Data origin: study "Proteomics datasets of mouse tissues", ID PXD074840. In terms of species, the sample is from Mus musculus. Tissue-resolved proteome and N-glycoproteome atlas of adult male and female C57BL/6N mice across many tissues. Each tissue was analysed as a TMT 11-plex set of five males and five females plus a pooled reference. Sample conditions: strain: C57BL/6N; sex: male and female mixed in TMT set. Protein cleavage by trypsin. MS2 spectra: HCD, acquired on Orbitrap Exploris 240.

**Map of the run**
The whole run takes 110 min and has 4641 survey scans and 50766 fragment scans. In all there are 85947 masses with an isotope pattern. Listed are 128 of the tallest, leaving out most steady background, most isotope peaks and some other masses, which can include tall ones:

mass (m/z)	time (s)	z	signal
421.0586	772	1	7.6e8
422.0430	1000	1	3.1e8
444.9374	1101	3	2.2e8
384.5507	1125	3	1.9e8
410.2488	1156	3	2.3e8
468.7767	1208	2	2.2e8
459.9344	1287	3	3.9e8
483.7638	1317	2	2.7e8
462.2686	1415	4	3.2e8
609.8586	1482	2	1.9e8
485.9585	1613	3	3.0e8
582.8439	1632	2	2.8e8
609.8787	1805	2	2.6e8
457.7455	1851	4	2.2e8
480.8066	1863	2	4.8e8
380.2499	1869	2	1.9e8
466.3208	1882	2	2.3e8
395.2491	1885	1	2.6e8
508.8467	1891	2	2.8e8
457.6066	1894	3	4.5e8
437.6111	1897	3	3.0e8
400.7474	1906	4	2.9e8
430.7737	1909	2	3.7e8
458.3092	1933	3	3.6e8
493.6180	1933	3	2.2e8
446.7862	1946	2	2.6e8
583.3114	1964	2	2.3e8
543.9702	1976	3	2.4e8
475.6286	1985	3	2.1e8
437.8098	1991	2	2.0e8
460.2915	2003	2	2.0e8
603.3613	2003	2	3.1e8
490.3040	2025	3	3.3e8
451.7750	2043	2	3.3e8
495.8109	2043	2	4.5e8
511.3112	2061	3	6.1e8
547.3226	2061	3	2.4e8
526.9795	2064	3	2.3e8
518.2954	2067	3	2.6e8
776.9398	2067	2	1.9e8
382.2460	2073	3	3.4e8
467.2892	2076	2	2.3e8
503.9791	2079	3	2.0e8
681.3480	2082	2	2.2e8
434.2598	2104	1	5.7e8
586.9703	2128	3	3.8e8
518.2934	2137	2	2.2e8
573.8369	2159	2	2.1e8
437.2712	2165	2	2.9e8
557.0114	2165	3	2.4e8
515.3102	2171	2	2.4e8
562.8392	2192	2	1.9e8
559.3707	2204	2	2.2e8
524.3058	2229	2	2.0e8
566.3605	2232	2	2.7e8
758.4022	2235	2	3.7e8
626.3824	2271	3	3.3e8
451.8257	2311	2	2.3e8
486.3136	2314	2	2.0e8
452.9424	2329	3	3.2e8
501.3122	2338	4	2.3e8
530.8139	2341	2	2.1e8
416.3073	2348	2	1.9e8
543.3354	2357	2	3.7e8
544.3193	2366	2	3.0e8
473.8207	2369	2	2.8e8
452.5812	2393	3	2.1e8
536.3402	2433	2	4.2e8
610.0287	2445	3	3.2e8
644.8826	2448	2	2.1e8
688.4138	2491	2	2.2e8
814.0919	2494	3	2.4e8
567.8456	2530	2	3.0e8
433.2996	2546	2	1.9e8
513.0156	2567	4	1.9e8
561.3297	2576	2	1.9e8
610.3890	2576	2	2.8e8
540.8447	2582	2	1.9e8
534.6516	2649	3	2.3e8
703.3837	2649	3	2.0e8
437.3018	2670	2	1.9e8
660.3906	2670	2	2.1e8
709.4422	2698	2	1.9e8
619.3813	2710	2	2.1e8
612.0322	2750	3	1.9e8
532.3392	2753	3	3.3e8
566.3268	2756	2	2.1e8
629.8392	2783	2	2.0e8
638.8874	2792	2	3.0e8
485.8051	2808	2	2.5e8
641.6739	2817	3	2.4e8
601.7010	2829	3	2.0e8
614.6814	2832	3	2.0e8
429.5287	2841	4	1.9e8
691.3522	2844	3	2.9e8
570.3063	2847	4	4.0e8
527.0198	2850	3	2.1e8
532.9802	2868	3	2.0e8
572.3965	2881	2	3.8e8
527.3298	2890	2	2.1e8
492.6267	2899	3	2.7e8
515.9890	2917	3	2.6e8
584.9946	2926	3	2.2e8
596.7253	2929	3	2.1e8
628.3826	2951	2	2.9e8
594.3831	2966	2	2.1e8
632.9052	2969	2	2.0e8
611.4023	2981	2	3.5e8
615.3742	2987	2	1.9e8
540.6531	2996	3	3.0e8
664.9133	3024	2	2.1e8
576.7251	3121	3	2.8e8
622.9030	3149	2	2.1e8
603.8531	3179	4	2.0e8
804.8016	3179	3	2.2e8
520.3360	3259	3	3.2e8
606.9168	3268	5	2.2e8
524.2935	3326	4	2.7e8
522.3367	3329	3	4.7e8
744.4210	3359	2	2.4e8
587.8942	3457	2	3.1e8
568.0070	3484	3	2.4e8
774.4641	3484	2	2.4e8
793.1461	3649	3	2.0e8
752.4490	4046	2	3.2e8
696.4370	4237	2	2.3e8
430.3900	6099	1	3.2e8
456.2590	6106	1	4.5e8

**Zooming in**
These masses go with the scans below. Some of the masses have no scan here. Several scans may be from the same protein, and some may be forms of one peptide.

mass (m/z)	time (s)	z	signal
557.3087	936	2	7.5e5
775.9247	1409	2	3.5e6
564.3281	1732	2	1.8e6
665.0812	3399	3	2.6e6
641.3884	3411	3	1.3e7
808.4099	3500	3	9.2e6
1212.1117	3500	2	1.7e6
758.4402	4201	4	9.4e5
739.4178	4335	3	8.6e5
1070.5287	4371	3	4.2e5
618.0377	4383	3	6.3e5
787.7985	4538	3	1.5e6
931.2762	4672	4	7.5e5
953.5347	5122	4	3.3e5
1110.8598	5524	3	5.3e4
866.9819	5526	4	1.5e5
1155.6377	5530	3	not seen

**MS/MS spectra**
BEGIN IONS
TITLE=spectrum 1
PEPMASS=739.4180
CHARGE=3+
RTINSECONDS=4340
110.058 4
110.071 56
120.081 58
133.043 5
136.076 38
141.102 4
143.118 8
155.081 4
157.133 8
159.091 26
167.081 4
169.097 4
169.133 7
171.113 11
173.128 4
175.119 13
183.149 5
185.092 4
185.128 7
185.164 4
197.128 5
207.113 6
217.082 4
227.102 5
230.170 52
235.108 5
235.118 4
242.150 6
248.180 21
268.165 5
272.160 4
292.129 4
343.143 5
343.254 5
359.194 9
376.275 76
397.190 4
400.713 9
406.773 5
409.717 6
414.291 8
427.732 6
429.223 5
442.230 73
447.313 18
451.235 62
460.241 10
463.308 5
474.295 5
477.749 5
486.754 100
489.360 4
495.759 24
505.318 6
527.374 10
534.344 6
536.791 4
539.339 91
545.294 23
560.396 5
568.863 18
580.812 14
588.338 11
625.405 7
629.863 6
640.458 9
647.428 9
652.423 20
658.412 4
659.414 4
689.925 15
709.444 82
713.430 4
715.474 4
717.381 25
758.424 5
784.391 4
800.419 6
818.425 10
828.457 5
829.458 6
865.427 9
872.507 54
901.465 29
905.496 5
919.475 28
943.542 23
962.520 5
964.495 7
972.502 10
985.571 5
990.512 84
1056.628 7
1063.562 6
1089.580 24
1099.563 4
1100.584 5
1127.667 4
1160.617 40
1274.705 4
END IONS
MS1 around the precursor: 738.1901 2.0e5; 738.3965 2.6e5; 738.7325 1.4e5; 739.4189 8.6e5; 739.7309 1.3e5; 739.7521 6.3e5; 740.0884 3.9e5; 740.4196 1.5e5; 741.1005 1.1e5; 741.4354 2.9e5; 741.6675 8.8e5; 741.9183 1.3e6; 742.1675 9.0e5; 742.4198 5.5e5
Fragment annotation:
* 136.076 = immonium Y
* 143.118 = internal AV-CO
* 157.133 = internal AL-CO
* 171.113 = internal AV
* 185.128 = internal AL
* 207.113 = internal AY-CO
* 230.170 = intact tag
* 235.108 = internal AY
* 242.150 = internal AVA
* 272.160 = internal TAV
* 292.129 = internal AYG
* 343.254 = b1
* 376.275 = y1
* 474.295 = b2
* 539.339 = y2
* 588.338 = b3
* 652.423 = y3
* 709.444 = y4
* 717.381 = b4
* 800.419 = b5-H2O
* 818.425 = b5
* 872.507 = y5
* 901.465 = b6-H2O
* 919.475 = b6
* 943.542 = y6
* 962.520 = a7
* 972.502 = b7-H2O
* 990.512 = b7
* 1056.628 = y7
* 1089.580 = b8
* 1127.667 = y8
* 1160.617 = b9
What it could be:
1) (+229.16)-LMNETTAVALAYGIYK(+229.16) (99%)

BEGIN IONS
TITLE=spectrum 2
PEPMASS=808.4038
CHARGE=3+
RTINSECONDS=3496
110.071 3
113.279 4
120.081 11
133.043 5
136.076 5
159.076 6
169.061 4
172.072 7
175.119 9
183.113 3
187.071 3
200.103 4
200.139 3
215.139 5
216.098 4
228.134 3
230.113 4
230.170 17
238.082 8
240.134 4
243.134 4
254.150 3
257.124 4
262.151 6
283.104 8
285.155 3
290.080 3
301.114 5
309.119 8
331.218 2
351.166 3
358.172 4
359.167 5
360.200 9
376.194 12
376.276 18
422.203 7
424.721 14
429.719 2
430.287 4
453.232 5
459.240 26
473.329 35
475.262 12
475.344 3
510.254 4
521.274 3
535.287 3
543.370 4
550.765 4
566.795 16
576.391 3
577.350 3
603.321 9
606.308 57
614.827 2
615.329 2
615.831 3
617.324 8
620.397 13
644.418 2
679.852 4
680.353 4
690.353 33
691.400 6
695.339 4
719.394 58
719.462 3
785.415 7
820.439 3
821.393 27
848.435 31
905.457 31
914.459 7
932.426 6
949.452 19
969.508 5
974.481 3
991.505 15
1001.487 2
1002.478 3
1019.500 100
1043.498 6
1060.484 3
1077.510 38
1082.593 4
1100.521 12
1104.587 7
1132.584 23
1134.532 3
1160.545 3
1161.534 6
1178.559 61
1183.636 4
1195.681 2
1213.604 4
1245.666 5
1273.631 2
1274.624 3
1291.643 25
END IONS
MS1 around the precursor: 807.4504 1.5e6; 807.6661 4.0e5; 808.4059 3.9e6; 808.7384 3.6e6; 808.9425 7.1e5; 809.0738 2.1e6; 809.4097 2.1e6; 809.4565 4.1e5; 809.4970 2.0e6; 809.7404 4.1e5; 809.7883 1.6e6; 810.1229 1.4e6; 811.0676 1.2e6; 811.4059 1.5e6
Fragment annotation:
* 120.081 = immonium F
* 159.076 = internal TG
* 169.061 = internal EG-H2O
* 172.072 = internal GN
* 175.119 = y1
* 187.071 = internal EG
* 200.103 = internal AQ
* 200.139 = internal NI-CO
* 215.139 = internal IT
* 216.098 = internal SQ
* 228.134 = internal NI
* 230.113 = internal TGA
* 230.170 = intact tag
* 243.134 = internal LE
* 257.124 = internal GAQ
* 262.151 = y2
* 283.104 = internal EGN-H2O
* 285.155 = internal GNI
* 301.114 = internal EGN
* 358.172 = internal TGAQ
* 359.167 = y3-NH3
* 376.194 = y3
* 459.240 = b3
* 475.262 = y4
* 603.321 = y5
* 606.308 = b4
* 690.353 = y6
* 691.400 = a5
* 719.394 = b5
* 820.439 = a6
* 821.393 = y7
* 848.435 = b6
* 905.457 = b7
* 932.426 = y8-NH3
* 949.452 = y8
* 974.481 = y18-NH3++
* 991.505 = a8
* 1001.487 = b8-H2O
* 1002.478 = b8-NH3
* 1019.500 = b8
* 1060.484 = y10-NH3
* 1077.510 = y10
* 1104.587 = a9
* 1132.584 = b9
* 1160.545 = y11-H2O
* 1161.534 = y11-NH3
* 1178.559 = y11
* 1245.666 = b10
* 1273.631 = y12-H2O
* 1274.624 = y12-NH3
* 1291.643 = y12
What it could be:
1) (+229.16)-GGDFLEGNIITGAQMSQVNSR (90%)

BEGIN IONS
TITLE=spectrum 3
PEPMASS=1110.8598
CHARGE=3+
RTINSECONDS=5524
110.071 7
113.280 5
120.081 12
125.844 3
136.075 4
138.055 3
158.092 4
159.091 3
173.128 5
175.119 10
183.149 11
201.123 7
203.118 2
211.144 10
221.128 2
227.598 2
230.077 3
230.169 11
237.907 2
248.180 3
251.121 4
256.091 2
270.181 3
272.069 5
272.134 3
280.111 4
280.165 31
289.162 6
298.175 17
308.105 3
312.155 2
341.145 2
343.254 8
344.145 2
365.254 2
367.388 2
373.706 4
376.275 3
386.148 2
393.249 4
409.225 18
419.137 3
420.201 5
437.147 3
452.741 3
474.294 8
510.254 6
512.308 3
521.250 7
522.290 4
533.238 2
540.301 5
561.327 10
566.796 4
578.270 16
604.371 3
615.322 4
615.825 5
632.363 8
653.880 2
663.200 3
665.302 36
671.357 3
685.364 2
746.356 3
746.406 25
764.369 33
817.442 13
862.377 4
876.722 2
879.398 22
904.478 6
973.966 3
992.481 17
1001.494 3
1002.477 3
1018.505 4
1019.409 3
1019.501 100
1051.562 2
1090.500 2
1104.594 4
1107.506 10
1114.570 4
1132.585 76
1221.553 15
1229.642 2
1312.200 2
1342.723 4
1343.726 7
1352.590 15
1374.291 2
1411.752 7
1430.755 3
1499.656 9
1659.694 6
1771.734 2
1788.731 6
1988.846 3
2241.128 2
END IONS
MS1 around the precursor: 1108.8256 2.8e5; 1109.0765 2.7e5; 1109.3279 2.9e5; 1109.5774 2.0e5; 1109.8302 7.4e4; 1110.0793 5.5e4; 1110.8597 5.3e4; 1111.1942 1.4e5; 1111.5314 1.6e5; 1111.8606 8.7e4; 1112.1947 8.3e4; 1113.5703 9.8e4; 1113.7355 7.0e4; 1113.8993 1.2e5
Fragment annotation:
* 120.081 = immonium F
* 158.092 = y1-NH3
* 173.128 = internal LS-CO
* 175.119 = y1
* 183.149 = internal LP-CO
* 201.123 = internal LS
* 211.144 = internal LP
* 230.077 = internal ND
* 230.169 = intact tag
* 272.134 = y2-NH3
* 280.111 = internal C(+57.02)F-CO
* 280.165 = internal PLS-H2O
* 289.162 = y2
* 298.175 = internal PLS
* 308.105 = internal C(+57.02)F
* 343.254 = b1
* 344.145 = internal DID
* 419.137 = internal EC(+57.02)F-H2O
* 420.201 = y3
* 437.147 = internal EC(+57.02)F
* 474.294 = b2
* 521.250 = y4
* 540.301 = internal PLSIE
* 561.327 = b3
* 578.270 = y5
* 604.371 = a4
* 632.363 = b4
* 665.302 = y6
* 746.356 = y7-H2O
* 746.406 = b5
* 764.369 = y7
* 817.442 = b6
* 862.377 = y8-NH3
* 879.398 = y8
* 904.478 = b7
* 992.481 = y9
* 1001.494 = b8-H2O
* 1002.477 = b8-NH3
* 1019.501 = b8
* 1104.594 = a9
* 1107.506 = y10
* 1114.570 = b9-H2O
* 1132.585 = b9
* 1221.553 = y11
* 1229.642 = b10
* 1342.723 = b11
* 1343.726 = b11 isotope
* 1352.590 = y12
* 1411.752 = b12-H2O
* 1499.656 = y13
* 1659.694 = y14
* 1788.731 = y15
* 1988.846 = y17
What it could be:
1) (+229.16)-LMSANASDLPLSIEC(+57.02)FMNDIDVSGTMNR (99%)

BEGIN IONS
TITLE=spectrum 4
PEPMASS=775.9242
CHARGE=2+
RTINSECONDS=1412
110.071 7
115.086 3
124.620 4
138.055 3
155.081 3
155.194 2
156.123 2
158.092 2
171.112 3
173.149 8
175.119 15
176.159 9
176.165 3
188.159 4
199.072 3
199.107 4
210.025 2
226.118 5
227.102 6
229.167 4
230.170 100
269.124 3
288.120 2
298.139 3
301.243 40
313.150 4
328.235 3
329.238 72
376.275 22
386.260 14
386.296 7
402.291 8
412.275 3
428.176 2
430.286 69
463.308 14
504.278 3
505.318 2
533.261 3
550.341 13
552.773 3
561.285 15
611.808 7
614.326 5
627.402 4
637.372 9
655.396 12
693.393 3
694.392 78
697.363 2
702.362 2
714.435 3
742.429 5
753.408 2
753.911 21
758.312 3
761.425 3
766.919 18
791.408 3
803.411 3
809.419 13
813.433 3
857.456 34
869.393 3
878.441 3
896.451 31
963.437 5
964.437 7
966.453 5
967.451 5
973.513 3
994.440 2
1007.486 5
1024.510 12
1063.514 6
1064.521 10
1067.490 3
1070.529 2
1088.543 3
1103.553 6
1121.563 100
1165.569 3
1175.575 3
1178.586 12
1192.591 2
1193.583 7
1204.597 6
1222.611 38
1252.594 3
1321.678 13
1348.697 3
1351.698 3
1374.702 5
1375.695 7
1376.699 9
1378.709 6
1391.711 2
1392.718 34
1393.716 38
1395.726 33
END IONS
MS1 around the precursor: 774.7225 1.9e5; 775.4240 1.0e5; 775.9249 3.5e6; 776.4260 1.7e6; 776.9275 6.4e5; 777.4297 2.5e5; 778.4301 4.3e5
Fragment annotation:
* 171.112 = internal TP-CO
* 199.107 = internal TP
* 226.118 = internal PQ
* 230.170 = intact tag
* 301.243 = a1
* 313.150 = internal PQS
* 329.238 = b1
* 376.275 = y1
* 402.291 = a2
* 412.275 = b2-H2O
* 428.176 = internal PQSD
* 430.286 = b2
* 463.308 = y2
* 550.341 = y3
* 552.773 = y9-NH3++
* 561.285 = y9++
* 611.808 = y10++
* 627.402 = a4
* 637.372 = y4
* 655.396 = b4
* 694.392 = y5
* 714.435 = a5
* 742.429 = b5
* 766.919 = precursor-H2O++
* 791.408 = y6-H2O
* 809.419 = y6
* 857.456 = b6
* 878.441 = y7-H2O
* 896.451 = y7
* 1007.486 = y8-NH3
* 1024.510 = y8
* 1070.529 = b9-H2O
* 1088.543 = b9
* 1103.553 = y9-H2O
* 1121.563 = y9
* 1175.575 = b10
* 1204.597 = y10-H2O
* 1222.611 = y10
What it could be:
1) (+229.16)-VTPQSDGSSSK(+229.16) (99%)

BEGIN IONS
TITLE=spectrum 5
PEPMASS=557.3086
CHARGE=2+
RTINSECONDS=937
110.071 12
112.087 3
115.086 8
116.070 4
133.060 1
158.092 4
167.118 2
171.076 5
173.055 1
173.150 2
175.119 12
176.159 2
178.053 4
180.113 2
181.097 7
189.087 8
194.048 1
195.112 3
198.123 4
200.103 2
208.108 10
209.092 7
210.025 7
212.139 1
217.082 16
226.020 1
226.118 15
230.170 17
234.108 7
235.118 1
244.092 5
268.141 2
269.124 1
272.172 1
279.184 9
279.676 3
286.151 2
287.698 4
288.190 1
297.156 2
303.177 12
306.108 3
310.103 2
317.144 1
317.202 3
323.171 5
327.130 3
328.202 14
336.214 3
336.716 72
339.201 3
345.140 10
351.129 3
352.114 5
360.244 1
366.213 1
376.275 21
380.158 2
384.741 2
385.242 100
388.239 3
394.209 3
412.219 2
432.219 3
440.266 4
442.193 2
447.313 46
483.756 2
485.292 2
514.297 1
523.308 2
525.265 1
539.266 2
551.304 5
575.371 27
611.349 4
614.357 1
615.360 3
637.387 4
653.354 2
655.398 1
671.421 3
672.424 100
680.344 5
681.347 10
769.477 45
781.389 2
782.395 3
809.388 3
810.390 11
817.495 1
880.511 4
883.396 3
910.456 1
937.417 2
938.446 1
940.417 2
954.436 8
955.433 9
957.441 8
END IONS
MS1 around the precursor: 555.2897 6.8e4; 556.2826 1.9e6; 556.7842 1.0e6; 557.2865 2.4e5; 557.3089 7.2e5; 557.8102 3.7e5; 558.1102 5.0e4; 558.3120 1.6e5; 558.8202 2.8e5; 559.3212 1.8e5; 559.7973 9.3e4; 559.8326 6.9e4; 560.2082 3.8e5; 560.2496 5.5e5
Fragment annotation:
* 167.118 = internal PP-CO
* 189.087 = a2
* 195.112 = internal PP
* 198.123 = internal QP-CO
* 200.103 = internal QA
* 217.082 = b2
* 226.118 = internal QP
* 230.170 = intact tag
* 244.092 = internal DQ
* 297.156 = internal PQA
* 317.144 = a3
* 323.171 = internal QPP
* 327.130 = b3-H2O
* 328.202 = y4-NH3++
* 336.716 = y4++
* 345.140 = b3
* 376.275 = y1
* 385.242 = y5++
* 394.209 = internal PPQA
* 442.193 = b4
* 447.313 = y2
* 575.371 = y3
* 655.398 = y4-NH3
* 672.424 = y4
* 769.477 = y5
* 880.511 = y6-NH3
What it could be:
1) TDQPPQAK(+229.16) (99%)

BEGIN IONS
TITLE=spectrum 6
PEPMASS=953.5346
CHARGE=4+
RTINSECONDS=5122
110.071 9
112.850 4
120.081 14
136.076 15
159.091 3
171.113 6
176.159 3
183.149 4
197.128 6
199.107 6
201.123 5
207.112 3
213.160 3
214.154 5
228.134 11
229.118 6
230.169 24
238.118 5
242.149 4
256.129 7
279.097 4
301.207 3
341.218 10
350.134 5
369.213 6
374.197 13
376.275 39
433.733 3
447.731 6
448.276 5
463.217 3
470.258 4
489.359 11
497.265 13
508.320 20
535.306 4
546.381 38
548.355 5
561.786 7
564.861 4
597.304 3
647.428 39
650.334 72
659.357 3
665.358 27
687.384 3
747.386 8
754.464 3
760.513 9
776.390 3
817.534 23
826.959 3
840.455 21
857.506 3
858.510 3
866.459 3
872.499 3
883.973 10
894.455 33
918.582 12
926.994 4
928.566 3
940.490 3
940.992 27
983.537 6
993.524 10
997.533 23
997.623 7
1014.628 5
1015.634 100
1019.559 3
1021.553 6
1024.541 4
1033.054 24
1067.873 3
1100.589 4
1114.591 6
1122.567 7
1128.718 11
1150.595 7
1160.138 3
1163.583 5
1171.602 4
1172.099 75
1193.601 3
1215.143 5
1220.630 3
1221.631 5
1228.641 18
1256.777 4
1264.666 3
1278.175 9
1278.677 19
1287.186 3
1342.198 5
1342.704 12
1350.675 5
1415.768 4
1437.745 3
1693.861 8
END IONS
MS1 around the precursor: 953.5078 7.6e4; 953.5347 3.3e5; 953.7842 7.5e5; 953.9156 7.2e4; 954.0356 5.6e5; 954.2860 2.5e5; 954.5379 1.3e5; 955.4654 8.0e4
Fragment annotation:
* 120.081 = immonium F
* 136.076 = immonium Y
* 171.113 = internal GL
* 199.107 = internal PT
* 201.123 = internal VE-CO
* 213.160 = internal IV
* 214.154 = internal QL-CO
* 228.134 = internal NL
* 229.118 = internal VE
* 230.169 = intact tag
* 238.118 = internal PTG-H2O
* 242.149 = internal QL
* 256.129 = internal PTG
* 279.097 = internal YD
* 301.207 = b1
* 341.218 = internal IVQ
* 350.134 = internal FSD
* 369.213 = internal LPTG
* 376.275 = y1
* 448.276 = b2
* 463.217 = internal LAYD
* 470.258 = internal PTGLT
* 489.359 = y2
* 508.320 = y8++
* 535.306 = b3
* 546.381 = y3
* 564.861 = y9++
* 647.428 = y4
* 650.334 = b4
* 687.384 = internal EAEK(+229.16)
* 747.386 = b5
* 760.513 = y5
* 817.534 = y6
* 840.455 = b11++
* 866.459 = a6
* 883.973 = b12++
* 894.455 = b6
* 918.582 = y7
* 940.992 = b13++
* 993.524 = b7
* 997.533 = b14++
* 997.623 = y8-H2O
* 1015.634 = y8
* 1024.541 = b15-NH3++
* 1033.054 = b15++
* 1114.591 = b16++
* 1122.567 = b8
* 1128.718 = y9
* 1163.583 = b17-NH3++
* 1172.099 = b17++
* 1193.601 = b9
* 1228.641 = b18++
* 1256.777 = y10
* 1278.175 = b19++
* 1278.677 = b19++ isotope
* 1342.198 = b20++
* 1342.704 = b20++ isotope
What it could be:
1) (+229.16)-AFSDPFVEAEK(+229.16)SNLAYDIVQLPTGLTGIK(+229.16) (99%)

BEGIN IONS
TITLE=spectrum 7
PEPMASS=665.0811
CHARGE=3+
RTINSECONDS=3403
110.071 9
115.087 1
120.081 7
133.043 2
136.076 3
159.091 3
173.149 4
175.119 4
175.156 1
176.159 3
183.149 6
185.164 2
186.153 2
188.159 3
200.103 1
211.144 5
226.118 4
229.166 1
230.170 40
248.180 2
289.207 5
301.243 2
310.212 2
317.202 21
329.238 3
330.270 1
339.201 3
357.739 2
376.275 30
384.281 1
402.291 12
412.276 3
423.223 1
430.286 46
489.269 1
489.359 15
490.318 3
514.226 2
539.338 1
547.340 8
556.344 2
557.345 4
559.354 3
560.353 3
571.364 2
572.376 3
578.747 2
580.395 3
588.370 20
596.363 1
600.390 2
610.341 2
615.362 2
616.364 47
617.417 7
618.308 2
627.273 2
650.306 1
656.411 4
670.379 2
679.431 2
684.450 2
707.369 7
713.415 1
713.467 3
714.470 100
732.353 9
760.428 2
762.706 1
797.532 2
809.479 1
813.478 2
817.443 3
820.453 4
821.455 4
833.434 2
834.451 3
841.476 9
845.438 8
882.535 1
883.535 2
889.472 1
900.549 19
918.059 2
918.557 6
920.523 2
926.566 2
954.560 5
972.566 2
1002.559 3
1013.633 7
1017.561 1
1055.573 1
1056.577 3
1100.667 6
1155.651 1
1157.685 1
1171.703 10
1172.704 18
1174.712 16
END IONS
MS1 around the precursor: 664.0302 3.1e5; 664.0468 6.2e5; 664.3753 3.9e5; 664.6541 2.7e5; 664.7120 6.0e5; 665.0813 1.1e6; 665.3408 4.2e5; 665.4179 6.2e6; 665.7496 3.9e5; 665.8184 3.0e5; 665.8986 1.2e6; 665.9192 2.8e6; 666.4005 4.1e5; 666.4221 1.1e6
Fragment annotation:
* 136.076 = immonium Y
* 230.170 = intact tag
* 376.275 = y1
* 489.359 = y2
* 580.395 = y6++
* 596.363 = b6++
* 600.390 = y3-H2O
* 809.479 = b10++
* 817.443 = b5-NH3
* 834.451 = b5
What it could be:
1) (+229.16)-QVYVDK(+229.16)LAELK(+229.16) (90%)
Further peaks fit a co-eluting peptide: (+229.16)-SLWPQIK(+229.16), 2+, precursor 665.42. Ions: b2 430.286, b3 616.364, y3 617.417, b4 713.415, y4 714.470, b5 841.476, y5 900.549, b6 954.560, y6 1013.633

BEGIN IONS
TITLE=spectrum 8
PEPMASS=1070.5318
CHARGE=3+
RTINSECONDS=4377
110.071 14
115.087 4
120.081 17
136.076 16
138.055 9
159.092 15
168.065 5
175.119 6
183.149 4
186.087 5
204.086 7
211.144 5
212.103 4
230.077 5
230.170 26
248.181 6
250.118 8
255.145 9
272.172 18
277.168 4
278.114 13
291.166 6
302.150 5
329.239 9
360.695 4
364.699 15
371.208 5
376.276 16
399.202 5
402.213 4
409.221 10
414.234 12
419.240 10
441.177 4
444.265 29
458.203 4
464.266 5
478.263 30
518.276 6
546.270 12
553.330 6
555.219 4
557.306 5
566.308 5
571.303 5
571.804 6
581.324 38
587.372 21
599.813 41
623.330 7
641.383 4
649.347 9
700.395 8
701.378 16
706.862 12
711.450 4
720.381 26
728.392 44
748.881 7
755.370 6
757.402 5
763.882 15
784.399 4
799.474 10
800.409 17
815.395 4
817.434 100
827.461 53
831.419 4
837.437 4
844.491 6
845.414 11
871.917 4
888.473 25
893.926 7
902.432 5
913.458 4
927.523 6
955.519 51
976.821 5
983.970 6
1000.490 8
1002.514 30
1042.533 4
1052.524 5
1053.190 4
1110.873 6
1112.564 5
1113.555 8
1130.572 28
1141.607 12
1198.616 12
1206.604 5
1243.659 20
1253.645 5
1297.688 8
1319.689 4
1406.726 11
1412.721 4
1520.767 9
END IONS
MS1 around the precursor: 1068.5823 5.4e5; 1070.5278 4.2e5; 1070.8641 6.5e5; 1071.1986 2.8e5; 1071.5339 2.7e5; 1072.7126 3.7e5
Fragment annotation:
* 110.071 = immonium H
* 120.081 = immonium F
* 136.076 = immonium Y
* 159.092 = immonium W
* 175.119 = y1
* 186.087 = internal NA
* 230.077 = internal DN
* 230.170 = intact tag
* 250.118 = internal NY-CO
* 255.145 = y2-NH3
* 272.172 = y2
* 278.114 = internal NY
* 291.166 = b3++
* 302.150 = internal PGF
* 329.239 = b1
* 360.695 = y6++
* 364.699 = b4++
* 399.202 = internal PPGF
* 402.213 = y3-NH3
* 409.221 = y7++
* 414.234 = b5++
* 419.240 = y3
* 441.177 = internal YNY
* 444.265 = b2
* 458.203 = internal WGVD
* 478.263 = b6++
* 546.270 = internal PPGFF
* 553.330 = a3
* 555.219 = internal NYNY
* 566.308 = y4
* 571.303 = b7++
* 571.804 = b7++ isotope
* 581.324 = b3
* 599.813 = b8++
* 623.330 = y5
* 649.347 = b9++
* 700.395 = a4
* 706.862 = b10++
* 720.381 = y6
* 728.392 = b4
* 755.370 = b11-NH3++
* 763.882 = b11++
* 800.409 = y7-NH3
* 817.434 = y7
* 827.461 = b5
* 845.414 = b12++
* 888.473 = y8
* 893.926 = b13-NH3++
* 902.432 = b13++
* 927.523 = a6
* 955.519 = b6
* 983.970 = b14++
* 1002.514 = y9
* 1113.555 = y10-NH3
* 1130.572 = y10
* 1141.607 = b7
* 1198.616 = b8
* 1243.659 = y11
* 1297.688 = b9
* 1406.726 = y12
* 1412.721 = b10
* 1520.767 = y13
What it could be:
1) (+229.16)-VDHFVQWGVDNYNYLQNAPPGFFPR (99%)

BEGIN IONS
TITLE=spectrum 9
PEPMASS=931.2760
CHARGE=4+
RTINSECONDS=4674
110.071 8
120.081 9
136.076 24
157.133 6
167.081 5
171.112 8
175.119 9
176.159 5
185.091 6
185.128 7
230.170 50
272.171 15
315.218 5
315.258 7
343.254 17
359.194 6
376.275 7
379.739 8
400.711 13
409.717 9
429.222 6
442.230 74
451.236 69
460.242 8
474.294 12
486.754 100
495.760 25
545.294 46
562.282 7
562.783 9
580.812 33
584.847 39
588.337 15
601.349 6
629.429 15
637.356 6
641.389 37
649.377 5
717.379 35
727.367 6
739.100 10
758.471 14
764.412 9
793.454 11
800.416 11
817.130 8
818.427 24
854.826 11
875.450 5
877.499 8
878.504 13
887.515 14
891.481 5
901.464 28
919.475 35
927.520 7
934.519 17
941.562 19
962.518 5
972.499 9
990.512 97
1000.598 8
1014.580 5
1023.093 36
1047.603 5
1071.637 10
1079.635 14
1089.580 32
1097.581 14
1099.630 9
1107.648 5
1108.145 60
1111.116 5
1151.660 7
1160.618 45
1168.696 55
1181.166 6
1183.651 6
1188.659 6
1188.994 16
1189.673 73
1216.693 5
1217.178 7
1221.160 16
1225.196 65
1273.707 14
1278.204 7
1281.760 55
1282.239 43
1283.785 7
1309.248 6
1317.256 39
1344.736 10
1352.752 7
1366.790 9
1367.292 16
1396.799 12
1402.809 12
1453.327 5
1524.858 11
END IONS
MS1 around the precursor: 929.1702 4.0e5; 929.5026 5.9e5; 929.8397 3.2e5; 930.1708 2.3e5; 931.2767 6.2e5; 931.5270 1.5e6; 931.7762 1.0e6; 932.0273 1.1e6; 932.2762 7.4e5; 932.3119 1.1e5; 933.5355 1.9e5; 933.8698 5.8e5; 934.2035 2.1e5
Against scan 1, this peptide measures about 1505.84 Da heavier. The peaks in common include that scan's b2, b3, b4, b5, b6, b7, b8 and b9.
Fragment annotation:
* 136.076 = immonium Y
* 157.133 = internal AL-CO
* 171.112 = internal AV
* 175.119 = y1
* 185.128 = internal AL
* 230.170 = intact tag
* 272.171 = y2
* 315.218 = y3++
* 315.258 = a1
* 343.254 = b1
* 379.739 = y4++
* 474.294 = b2
* 584.847 = y8++
* 588.337 = b3
* 601.349 = internal K(+229.16)QD
* 629.429 = y3
* 641.389 = y9++
* 717.379 = b4
* 739.100 = y15+++
* 758.471 = y4
* 764.412 = internal YK(+229.16)QD
* 793.454 = y16+++
* 800.416 = b5-H2O
* 817.130 = y17+++
* 818.427 = b5
* 854.826 = y18+++
* 878.504 = y19+++
* 887.515 = y5
* 891.481 = a6
* 901.464 = b6-H2O
* 919.475 = b6
* 941.562 = y12++
* 962.518 = a7
* 972.499 = b7-H2O
* 990.512 = b7
* 1000.598 = y6
* 1014.580 = y13-NH3++
* 1023.093 = y13++
* 1071.637 = y7
* 1079.635 = y14++
* 1089.580 = b8
* 1108.145 = y15++
* 1151.660 = y8-NH3
* 1160.618 = b9
* 1168.696 = y8
* 1181.166 = y16-NH3++
* 1189.673 = y16++
* 1216.693 = y17-NH3++
* 1221.160 = b18++
* 1225.196 = y17++
* 1273.707 = b10
* 1281.760 = y9
* 1317.256 = y19++
* 1344.736 = b11
* 1352.752 = b21-H2O++
* 1366.790 = y20++
* 1367.292 = y20++ isotope
* 1396.799 = y10
* 1524.858 = y11
What it could be:
1) (+229.16)-LMNETTAVALAYGIYK(+229.16)QDLPALEEK(+229.16)PR (99%)

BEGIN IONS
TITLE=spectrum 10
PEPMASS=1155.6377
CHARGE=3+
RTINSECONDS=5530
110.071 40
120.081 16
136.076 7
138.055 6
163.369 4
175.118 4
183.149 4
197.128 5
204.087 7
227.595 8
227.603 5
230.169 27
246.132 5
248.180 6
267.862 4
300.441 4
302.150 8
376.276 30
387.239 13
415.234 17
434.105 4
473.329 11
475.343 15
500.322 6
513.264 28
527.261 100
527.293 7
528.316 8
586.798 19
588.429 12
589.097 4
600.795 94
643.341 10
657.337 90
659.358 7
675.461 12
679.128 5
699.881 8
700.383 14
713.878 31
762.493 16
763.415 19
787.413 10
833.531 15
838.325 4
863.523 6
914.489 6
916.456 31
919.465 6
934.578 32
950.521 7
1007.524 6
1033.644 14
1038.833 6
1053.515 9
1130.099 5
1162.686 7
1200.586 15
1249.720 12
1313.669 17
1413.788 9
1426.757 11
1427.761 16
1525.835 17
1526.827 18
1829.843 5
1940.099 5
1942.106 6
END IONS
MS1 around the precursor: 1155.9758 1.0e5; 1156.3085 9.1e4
Fragment annotation:
* 110.071 = immonium H
* 120.081 = immonium F
* 136.076 = immonium Y
* 197.128 = internal VP
* 230.169 = intact tag
* 302.150 = internal PFG
* 376.276 = y1
* 415.234 = internal PFGL
* 475.343 = y2
* 527.261 = b7++
* 528.316 = internal PFGLL
* 588.429 = y3
* 600.795 = b8++
* 657.337 = b9++
* 659.358 = b4
* 675.461 = y4
* 713.878 = b10++
* 762.493 = y5
* 763.415 = b11++
* 787.413 = b5
* 833.531 = y6
* 916.456 = b6
* 934.578 = y7
* 1033.644 = y8
* 1053.515 = b7
* 1162.686 = y9
* 1200.586 = b8
* 1249.720 = y10
* 1313.669 = b9
* 1426.757 = b10
* 1427.761 = b10 isotope
* 1525.835 = b11
* 1526.827 = b11 isotope
* 1940.099 = y16
What it could be:
1) (+229.16)-VNSEQEHFLIVPFGLLYSEVTASSLVK(+229.16) (99%)

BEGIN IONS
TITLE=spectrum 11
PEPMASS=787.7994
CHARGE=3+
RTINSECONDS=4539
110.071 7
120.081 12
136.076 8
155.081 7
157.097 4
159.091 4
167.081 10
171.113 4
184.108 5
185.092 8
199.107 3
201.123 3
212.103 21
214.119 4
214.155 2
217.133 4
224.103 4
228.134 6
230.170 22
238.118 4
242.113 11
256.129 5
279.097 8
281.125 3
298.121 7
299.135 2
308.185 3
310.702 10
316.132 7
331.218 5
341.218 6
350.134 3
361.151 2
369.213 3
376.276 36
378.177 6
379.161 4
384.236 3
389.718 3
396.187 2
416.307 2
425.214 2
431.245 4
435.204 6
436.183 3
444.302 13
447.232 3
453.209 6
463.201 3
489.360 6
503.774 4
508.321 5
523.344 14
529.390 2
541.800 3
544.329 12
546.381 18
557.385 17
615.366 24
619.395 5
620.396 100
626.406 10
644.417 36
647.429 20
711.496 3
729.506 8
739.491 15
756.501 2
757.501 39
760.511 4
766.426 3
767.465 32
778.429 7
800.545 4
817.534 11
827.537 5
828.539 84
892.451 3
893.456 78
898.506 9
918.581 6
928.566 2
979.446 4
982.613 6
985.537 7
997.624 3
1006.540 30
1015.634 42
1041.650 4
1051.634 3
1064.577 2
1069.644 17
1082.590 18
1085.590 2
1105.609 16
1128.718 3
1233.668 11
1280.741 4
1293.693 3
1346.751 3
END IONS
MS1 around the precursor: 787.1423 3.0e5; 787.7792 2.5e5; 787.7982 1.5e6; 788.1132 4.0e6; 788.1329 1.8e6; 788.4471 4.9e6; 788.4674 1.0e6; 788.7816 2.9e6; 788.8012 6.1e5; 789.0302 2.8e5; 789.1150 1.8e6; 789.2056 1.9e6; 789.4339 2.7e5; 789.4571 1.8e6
Compared with scan 6, this peptide measures about 1449.73 Da lighter. Recurring here: scan 6's y3, y4, y5, y6, y7, y8, y8++ and y9.
Fragment annotation:
* 136.076 = immonium Y
* 230.170 = intact tag
* 238.118 = internal PTG-H2O
* 256.129 = internal PTG
* 341.218 = internal IVQ
* 350.134 = internal AYD
* 369.213 = internal LPTG
* 376.276 = y1
* 431.245 = b2
* 489.360 = y2
* 508.321 = y8++
* 544.329 = b3
* 546.381 = y3
* 615.366 = b4
* 647.429 = y4
* 760.511 = y5
* 778.429 = b5
* 817.534 = y6
* 893.456 = b6
* 918.581 = y7
* 997.624 = y8-H2O
* 1006.540 = b7
* 1015.634 = y8
* 1105.609 = b8
* 1128.718 = y9
* 1233.668 = b9
* 1346.751 = b10
What it could be:
1) (+229.16)-SNLAYDIVQLPTGLTGIK(+229.16) (99%)
Further peaks fit a co-eluting peptide: (+229.16)-TLISLAPGSPNPSMFPFK(+229.16), 3+, precursor 788.11. Ions: b2 444.302, y2 523.344, b3 557.385, y3 620.396, b4 644.417, b5 757.501, y4 767.465, b6 828.539, y5 898.506, b8 982.613, y6 985.537, b9 1069.644, y7 1082.590, b11 1280.741, y9 1293.693

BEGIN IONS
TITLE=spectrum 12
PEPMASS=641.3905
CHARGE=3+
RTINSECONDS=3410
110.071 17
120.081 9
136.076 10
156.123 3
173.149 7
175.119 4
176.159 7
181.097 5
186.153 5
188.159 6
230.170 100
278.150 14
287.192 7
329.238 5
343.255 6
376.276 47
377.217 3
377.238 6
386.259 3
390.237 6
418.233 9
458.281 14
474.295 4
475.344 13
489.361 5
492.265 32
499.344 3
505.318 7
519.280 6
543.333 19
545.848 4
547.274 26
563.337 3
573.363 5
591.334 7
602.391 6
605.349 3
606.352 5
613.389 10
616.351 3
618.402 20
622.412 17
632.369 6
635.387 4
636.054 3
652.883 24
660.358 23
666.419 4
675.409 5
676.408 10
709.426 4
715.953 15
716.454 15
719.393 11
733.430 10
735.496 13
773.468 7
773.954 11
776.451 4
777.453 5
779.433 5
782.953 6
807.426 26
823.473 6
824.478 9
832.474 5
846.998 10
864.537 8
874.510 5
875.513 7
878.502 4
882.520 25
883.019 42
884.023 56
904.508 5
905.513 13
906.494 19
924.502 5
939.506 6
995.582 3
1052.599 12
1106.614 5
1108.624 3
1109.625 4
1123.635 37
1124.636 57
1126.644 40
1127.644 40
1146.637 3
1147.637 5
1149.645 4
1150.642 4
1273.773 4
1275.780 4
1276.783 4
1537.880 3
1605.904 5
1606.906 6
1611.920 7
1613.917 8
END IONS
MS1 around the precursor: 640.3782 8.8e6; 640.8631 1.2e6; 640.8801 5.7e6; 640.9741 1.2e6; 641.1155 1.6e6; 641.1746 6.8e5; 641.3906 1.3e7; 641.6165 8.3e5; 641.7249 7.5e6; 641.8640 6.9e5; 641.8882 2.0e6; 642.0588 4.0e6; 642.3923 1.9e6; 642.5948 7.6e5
Fragment annotation:
* 120.081 = immonium F
* 230.170 = intact tag
* 376.276 = y1
* 377.238 = b1
* 492.265 = b2
* 505.318 = y2
* 545.848 = y5++
* 563.337 = a3
* 591.334 = b3
* 602.391 = y6++
* 618.402 = y3
* 635.387 = precursor-H2O+++
* 652.883 = b7++
* 666.419 = y7++
* 709.426 = b8++
* 715.953 = y8++
* 716.454 = y8++ isotope
* 719.393 = b4
* 733.430 = y4
* 773.468 = y9++
* 773.954 = b9++
* 832.474 = b5
What it could be:
1) (+229.16)-FDVQLK(+229.16)DLEK(+229.16) (99%)

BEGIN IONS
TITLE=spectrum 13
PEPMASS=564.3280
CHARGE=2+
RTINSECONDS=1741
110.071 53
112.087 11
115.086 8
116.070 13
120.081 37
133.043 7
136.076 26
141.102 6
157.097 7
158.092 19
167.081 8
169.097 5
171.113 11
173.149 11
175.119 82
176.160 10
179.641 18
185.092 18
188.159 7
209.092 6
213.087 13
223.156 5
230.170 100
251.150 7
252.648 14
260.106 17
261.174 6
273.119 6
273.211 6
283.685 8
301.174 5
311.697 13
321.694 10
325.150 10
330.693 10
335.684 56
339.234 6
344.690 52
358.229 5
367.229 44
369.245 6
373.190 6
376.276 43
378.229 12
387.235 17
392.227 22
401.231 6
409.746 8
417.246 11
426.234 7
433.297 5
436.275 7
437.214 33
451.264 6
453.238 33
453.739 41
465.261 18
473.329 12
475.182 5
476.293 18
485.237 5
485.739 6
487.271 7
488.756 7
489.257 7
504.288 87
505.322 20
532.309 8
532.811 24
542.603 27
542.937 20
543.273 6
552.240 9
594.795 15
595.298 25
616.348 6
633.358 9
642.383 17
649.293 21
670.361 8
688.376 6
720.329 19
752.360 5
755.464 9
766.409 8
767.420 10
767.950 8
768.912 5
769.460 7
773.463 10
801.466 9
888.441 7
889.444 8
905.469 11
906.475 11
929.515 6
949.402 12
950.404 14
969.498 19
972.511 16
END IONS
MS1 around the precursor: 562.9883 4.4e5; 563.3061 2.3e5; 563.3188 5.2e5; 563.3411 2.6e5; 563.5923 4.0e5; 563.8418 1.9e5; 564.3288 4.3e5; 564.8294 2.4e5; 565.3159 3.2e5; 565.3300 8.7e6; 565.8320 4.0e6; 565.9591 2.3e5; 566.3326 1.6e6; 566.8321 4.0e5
Fragment annotation: -
What it could be: unidentified

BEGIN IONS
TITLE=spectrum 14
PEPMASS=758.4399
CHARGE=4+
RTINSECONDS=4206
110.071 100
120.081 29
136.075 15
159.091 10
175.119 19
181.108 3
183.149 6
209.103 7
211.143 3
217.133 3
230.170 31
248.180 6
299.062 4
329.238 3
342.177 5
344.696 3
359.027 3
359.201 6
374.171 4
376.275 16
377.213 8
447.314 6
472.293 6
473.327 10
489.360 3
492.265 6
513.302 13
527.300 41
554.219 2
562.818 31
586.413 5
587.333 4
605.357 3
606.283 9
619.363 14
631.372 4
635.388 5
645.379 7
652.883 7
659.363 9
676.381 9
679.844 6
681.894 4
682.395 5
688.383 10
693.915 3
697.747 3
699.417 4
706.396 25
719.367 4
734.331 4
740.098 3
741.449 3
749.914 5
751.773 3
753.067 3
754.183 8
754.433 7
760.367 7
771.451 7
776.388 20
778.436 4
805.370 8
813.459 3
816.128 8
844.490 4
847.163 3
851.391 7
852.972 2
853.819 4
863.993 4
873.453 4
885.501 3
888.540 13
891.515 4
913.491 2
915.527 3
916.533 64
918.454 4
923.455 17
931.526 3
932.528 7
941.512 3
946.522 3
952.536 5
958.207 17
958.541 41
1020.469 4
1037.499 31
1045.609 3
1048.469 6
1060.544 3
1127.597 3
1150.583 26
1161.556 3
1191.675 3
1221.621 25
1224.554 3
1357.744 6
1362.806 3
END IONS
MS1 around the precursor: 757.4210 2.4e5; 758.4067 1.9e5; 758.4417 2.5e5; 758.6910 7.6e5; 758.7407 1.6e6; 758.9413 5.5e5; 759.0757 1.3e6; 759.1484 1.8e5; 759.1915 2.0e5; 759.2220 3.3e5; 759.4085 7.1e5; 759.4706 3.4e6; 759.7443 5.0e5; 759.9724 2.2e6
Fragment annotation:
* 120.081 = immonium F
* 159.091 = immonium W
* 175.119 = y1
* 230.170 = intact tag
* 342.177 = y3-NH3
* 359.201 = y3
* 472.293 = y4
* 492.265 = b2
* 635.388 = b10+++
* 652.883 = b7++
* 682.395 = y6-NH3
* 699.417 = y6
* 740.098 = b12+++
* 754.183 = precursor-NH3++++
* 754.433 = precursor-NH3++++ isotope
* 771.451 = y15+++
* 813.459 = y7
* 816.128 = b14+++
* 847.163 = y17+++
* 853.819 = b15+++
* 863.993 = y12++
* 885.501 = y18+++
* 891.515 = b16+++
* 941.512 = y8
* 1045.609 = b11++
* 1127.597 = y9
What it could be:
1) (+229.16)-FDVQLK(+229.16)DLEK(+229.16)WQNNLLPSR (99%)
Further peaks fit a co-eluting peptide: (+229.16)-ELFSPLHALNFGIGGDTTR, 3+, precursor 758.74. Ions: y3 377.213, y6 606.283, b3 619.363, b4 706.396, y7 719.367, y8 776.388, b6 916.533, y9 923.455, y10 1037.499, y11 1150.583, y12 1221.621

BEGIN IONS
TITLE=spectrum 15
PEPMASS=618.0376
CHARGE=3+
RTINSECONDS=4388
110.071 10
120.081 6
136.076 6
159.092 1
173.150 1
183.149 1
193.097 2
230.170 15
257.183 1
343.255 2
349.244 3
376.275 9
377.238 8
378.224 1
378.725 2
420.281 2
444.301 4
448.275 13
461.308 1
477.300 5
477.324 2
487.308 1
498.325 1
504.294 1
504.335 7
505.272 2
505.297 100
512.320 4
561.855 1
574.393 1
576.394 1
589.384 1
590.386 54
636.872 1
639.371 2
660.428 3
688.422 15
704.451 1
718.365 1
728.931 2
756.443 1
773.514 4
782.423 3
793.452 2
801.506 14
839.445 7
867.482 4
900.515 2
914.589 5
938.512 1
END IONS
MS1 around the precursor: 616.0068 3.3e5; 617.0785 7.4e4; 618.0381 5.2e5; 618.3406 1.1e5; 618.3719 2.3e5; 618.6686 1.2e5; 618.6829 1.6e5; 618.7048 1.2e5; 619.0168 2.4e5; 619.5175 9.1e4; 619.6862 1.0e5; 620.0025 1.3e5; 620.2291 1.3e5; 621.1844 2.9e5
Fragment annotation:
* 120.081 = immonium F
* 136.076 = immonium Y
* 230.170 = intact tag
* 343.255 = b1
* 376.275 = y1
* 444.301 = b2
* 487.308 = y2-NH3
* 504.335 = y2
* 660.428 = a4
* 688.422 = b4
* 773.514 = a5
* 782.423 = y4
* 801.506 = b5
* 839.445 = y5
* 914.589 = b6
* 938.512 = y6
What it could be:
1) (+229.16)-LTPFILVGYDQK(+229.16) (99%)

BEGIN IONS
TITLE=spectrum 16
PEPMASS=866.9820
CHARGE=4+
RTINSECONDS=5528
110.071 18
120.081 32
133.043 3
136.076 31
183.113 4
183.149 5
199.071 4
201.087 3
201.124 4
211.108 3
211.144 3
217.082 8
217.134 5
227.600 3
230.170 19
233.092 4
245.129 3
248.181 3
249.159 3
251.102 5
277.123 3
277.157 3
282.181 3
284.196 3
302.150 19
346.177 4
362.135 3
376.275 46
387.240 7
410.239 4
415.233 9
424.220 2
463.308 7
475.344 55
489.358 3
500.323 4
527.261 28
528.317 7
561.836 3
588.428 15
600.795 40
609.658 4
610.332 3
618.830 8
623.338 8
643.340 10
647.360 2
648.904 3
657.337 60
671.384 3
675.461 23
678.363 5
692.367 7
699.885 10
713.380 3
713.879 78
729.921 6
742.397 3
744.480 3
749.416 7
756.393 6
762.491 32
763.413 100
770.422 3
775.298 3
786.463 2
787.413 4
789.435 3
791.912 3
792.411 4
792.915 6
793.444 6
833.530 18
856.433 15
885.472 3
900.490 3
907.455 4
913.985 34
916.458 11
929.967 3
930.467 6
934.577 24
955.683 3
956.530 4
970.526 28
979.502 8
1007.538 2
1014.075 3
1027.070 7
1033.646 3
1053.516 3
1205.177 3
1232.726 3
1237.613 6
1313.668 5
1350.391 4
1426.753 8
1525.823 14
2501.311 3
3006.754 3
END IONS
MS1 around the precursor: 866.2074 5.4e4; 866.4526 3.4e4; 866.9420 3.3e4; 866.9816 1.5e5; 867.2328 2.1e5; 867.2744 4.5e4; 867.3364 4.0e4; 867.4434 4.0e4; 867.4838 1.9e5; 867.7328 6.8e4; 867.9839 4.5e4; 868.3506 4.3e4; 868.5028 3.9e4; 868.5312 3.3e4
The same neutral mass as scan 10, at another charge and at about the same time. The peaks in common include scan 10's y1, y2, y3, y4, y5, y6, y7 and y8.
Fragment annotation:
* 110.071 = immonium H
* 120.081 = immonium F
* 136.076 = immonium Y
* 183.113 = internal VT-H2O
* 199.071 = internal SE-H2O
* 201.124 = internal VT
* 217.082 = internal SE
* 217.134 = internal PF-CO
* 230.170 = intact tag
* 233.092 = internal YS-H2O
* 245.129 = internal PF
* 249.159 = internal LY-CO
* 251.102 = internal YS
* 277.157 = internal LY
* 284.196 = internal GLL
* 302.150 = internal PFG
* 376.275 = y1
* 415.233 = internal PFGL
* 475.344 = y2
* 527.261 = b7++
* 528.317 = internal PFGLL
* 588.428 = y3
* 600.795 = b8++
* 657.337 = b9++
* 675.461 = y4
* 713.879 = b10++
* 744.480 = y5-H2O
* 762.491 = y5
* 763.413 = b11++
* 787.413 = b5
* 833.530 = y6
* 885.472 = b13++
* 913.985 = b14++
* 916.458 = b6
* 934.577 = y7
* 970.526 = b15++
* 1027.070 = b16++
* 1033.646 = y8
* 1053.516 = b7
* 1313.668 = b9
* 1426.753 = b10
* 1525.823 = b11
What it could be:
1) (+229.16)-VNSEQEHFLIVPFGLLYSEVTASSLVK(+229.16) (99%)

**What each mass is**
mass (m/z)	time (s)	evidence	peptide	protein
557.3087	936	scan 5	TDQPPQAK(+229.16)	Hspa4
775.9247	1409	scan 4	(+229.16)-VTPQSDGSSSK(+229.16)	Hspa4
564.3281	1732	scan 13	no label	-
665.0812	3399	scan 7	(+229.16)-QVYVDK(+229.16)LAELK(+229.16)	Hspa4
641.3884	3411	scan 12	(+229.16)-FDVQLK(+229.16)DLEK(+229.16)	Rps15a
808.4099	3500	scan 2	(+229.16)-GGDFLEGNIITGAQMSQVNSR	Acox1
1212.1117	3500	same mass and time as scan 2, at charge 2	(+229.16)-GGDFLEGNIITGAQMSQVNSR	Acox1
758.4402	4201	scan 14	(+229.16)-FDVQLK(+229.16)DLEK(+229.16)WQNNLLPSR	Rps15a
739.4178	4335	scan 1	(+229.16)-LMNETTAVALAYGIYK(+229.16)	Hspa4 (or a close relative)
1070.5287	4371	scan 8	(+229.16)-VDHFVQWGVDNYNYLQNAPPGFFPR	Apoo
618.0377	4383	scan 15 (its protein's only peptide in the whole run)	(+229.16)-LTPFILVGYDQK(+229.16)	Ca4 (rests on one peptide)
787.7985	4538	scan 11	(+229.16)-SNLAYDIVQLPTGLTGIK(+229.16)	Hspa4
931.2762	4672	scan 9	(+229.16)-LMNETTAVALAYGIYK(+229.16)QDLPALEEK(+229.16)PR	Hspa4
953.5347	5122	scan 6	(+229.16)-AFSDPFVEAEK(+229.16)SNLAYDIVQLPTGLTGIK(+229.16)	Hspa4
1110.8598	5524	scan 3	(+229.16)-LMSANASDLPLSIEC(+57.02)FMNDIDVSGTMNR	Hspa4
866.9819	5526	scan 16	(+229.16)-VNSEQEHFLIVPFGLLYSEVTASSLVK(+229.16)	Add1
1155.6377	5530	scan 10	(+229.16)-VNSEQEHFLIVPFGLLYSEVTASSLVK(+229.16)	Add1

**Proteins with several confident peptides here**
- Scans 1, 3, 4, 5, 6, 7, 9 and 11: 8 peptides of Heat shock 70 kDa protein 4 (Hspa4, Q61316). These scans cover residues 74-102, 170-196, 276-303, 467-477, 563-570 and 670-680 of its 841 residues. 1 of the peptides could also come from a close relative.
- Scans 12 and 14: 2 peptides of Small ribosomal subunit protein uS8 (Rps15a, P62245). These scans cover residues 79-97 of its 130 residues.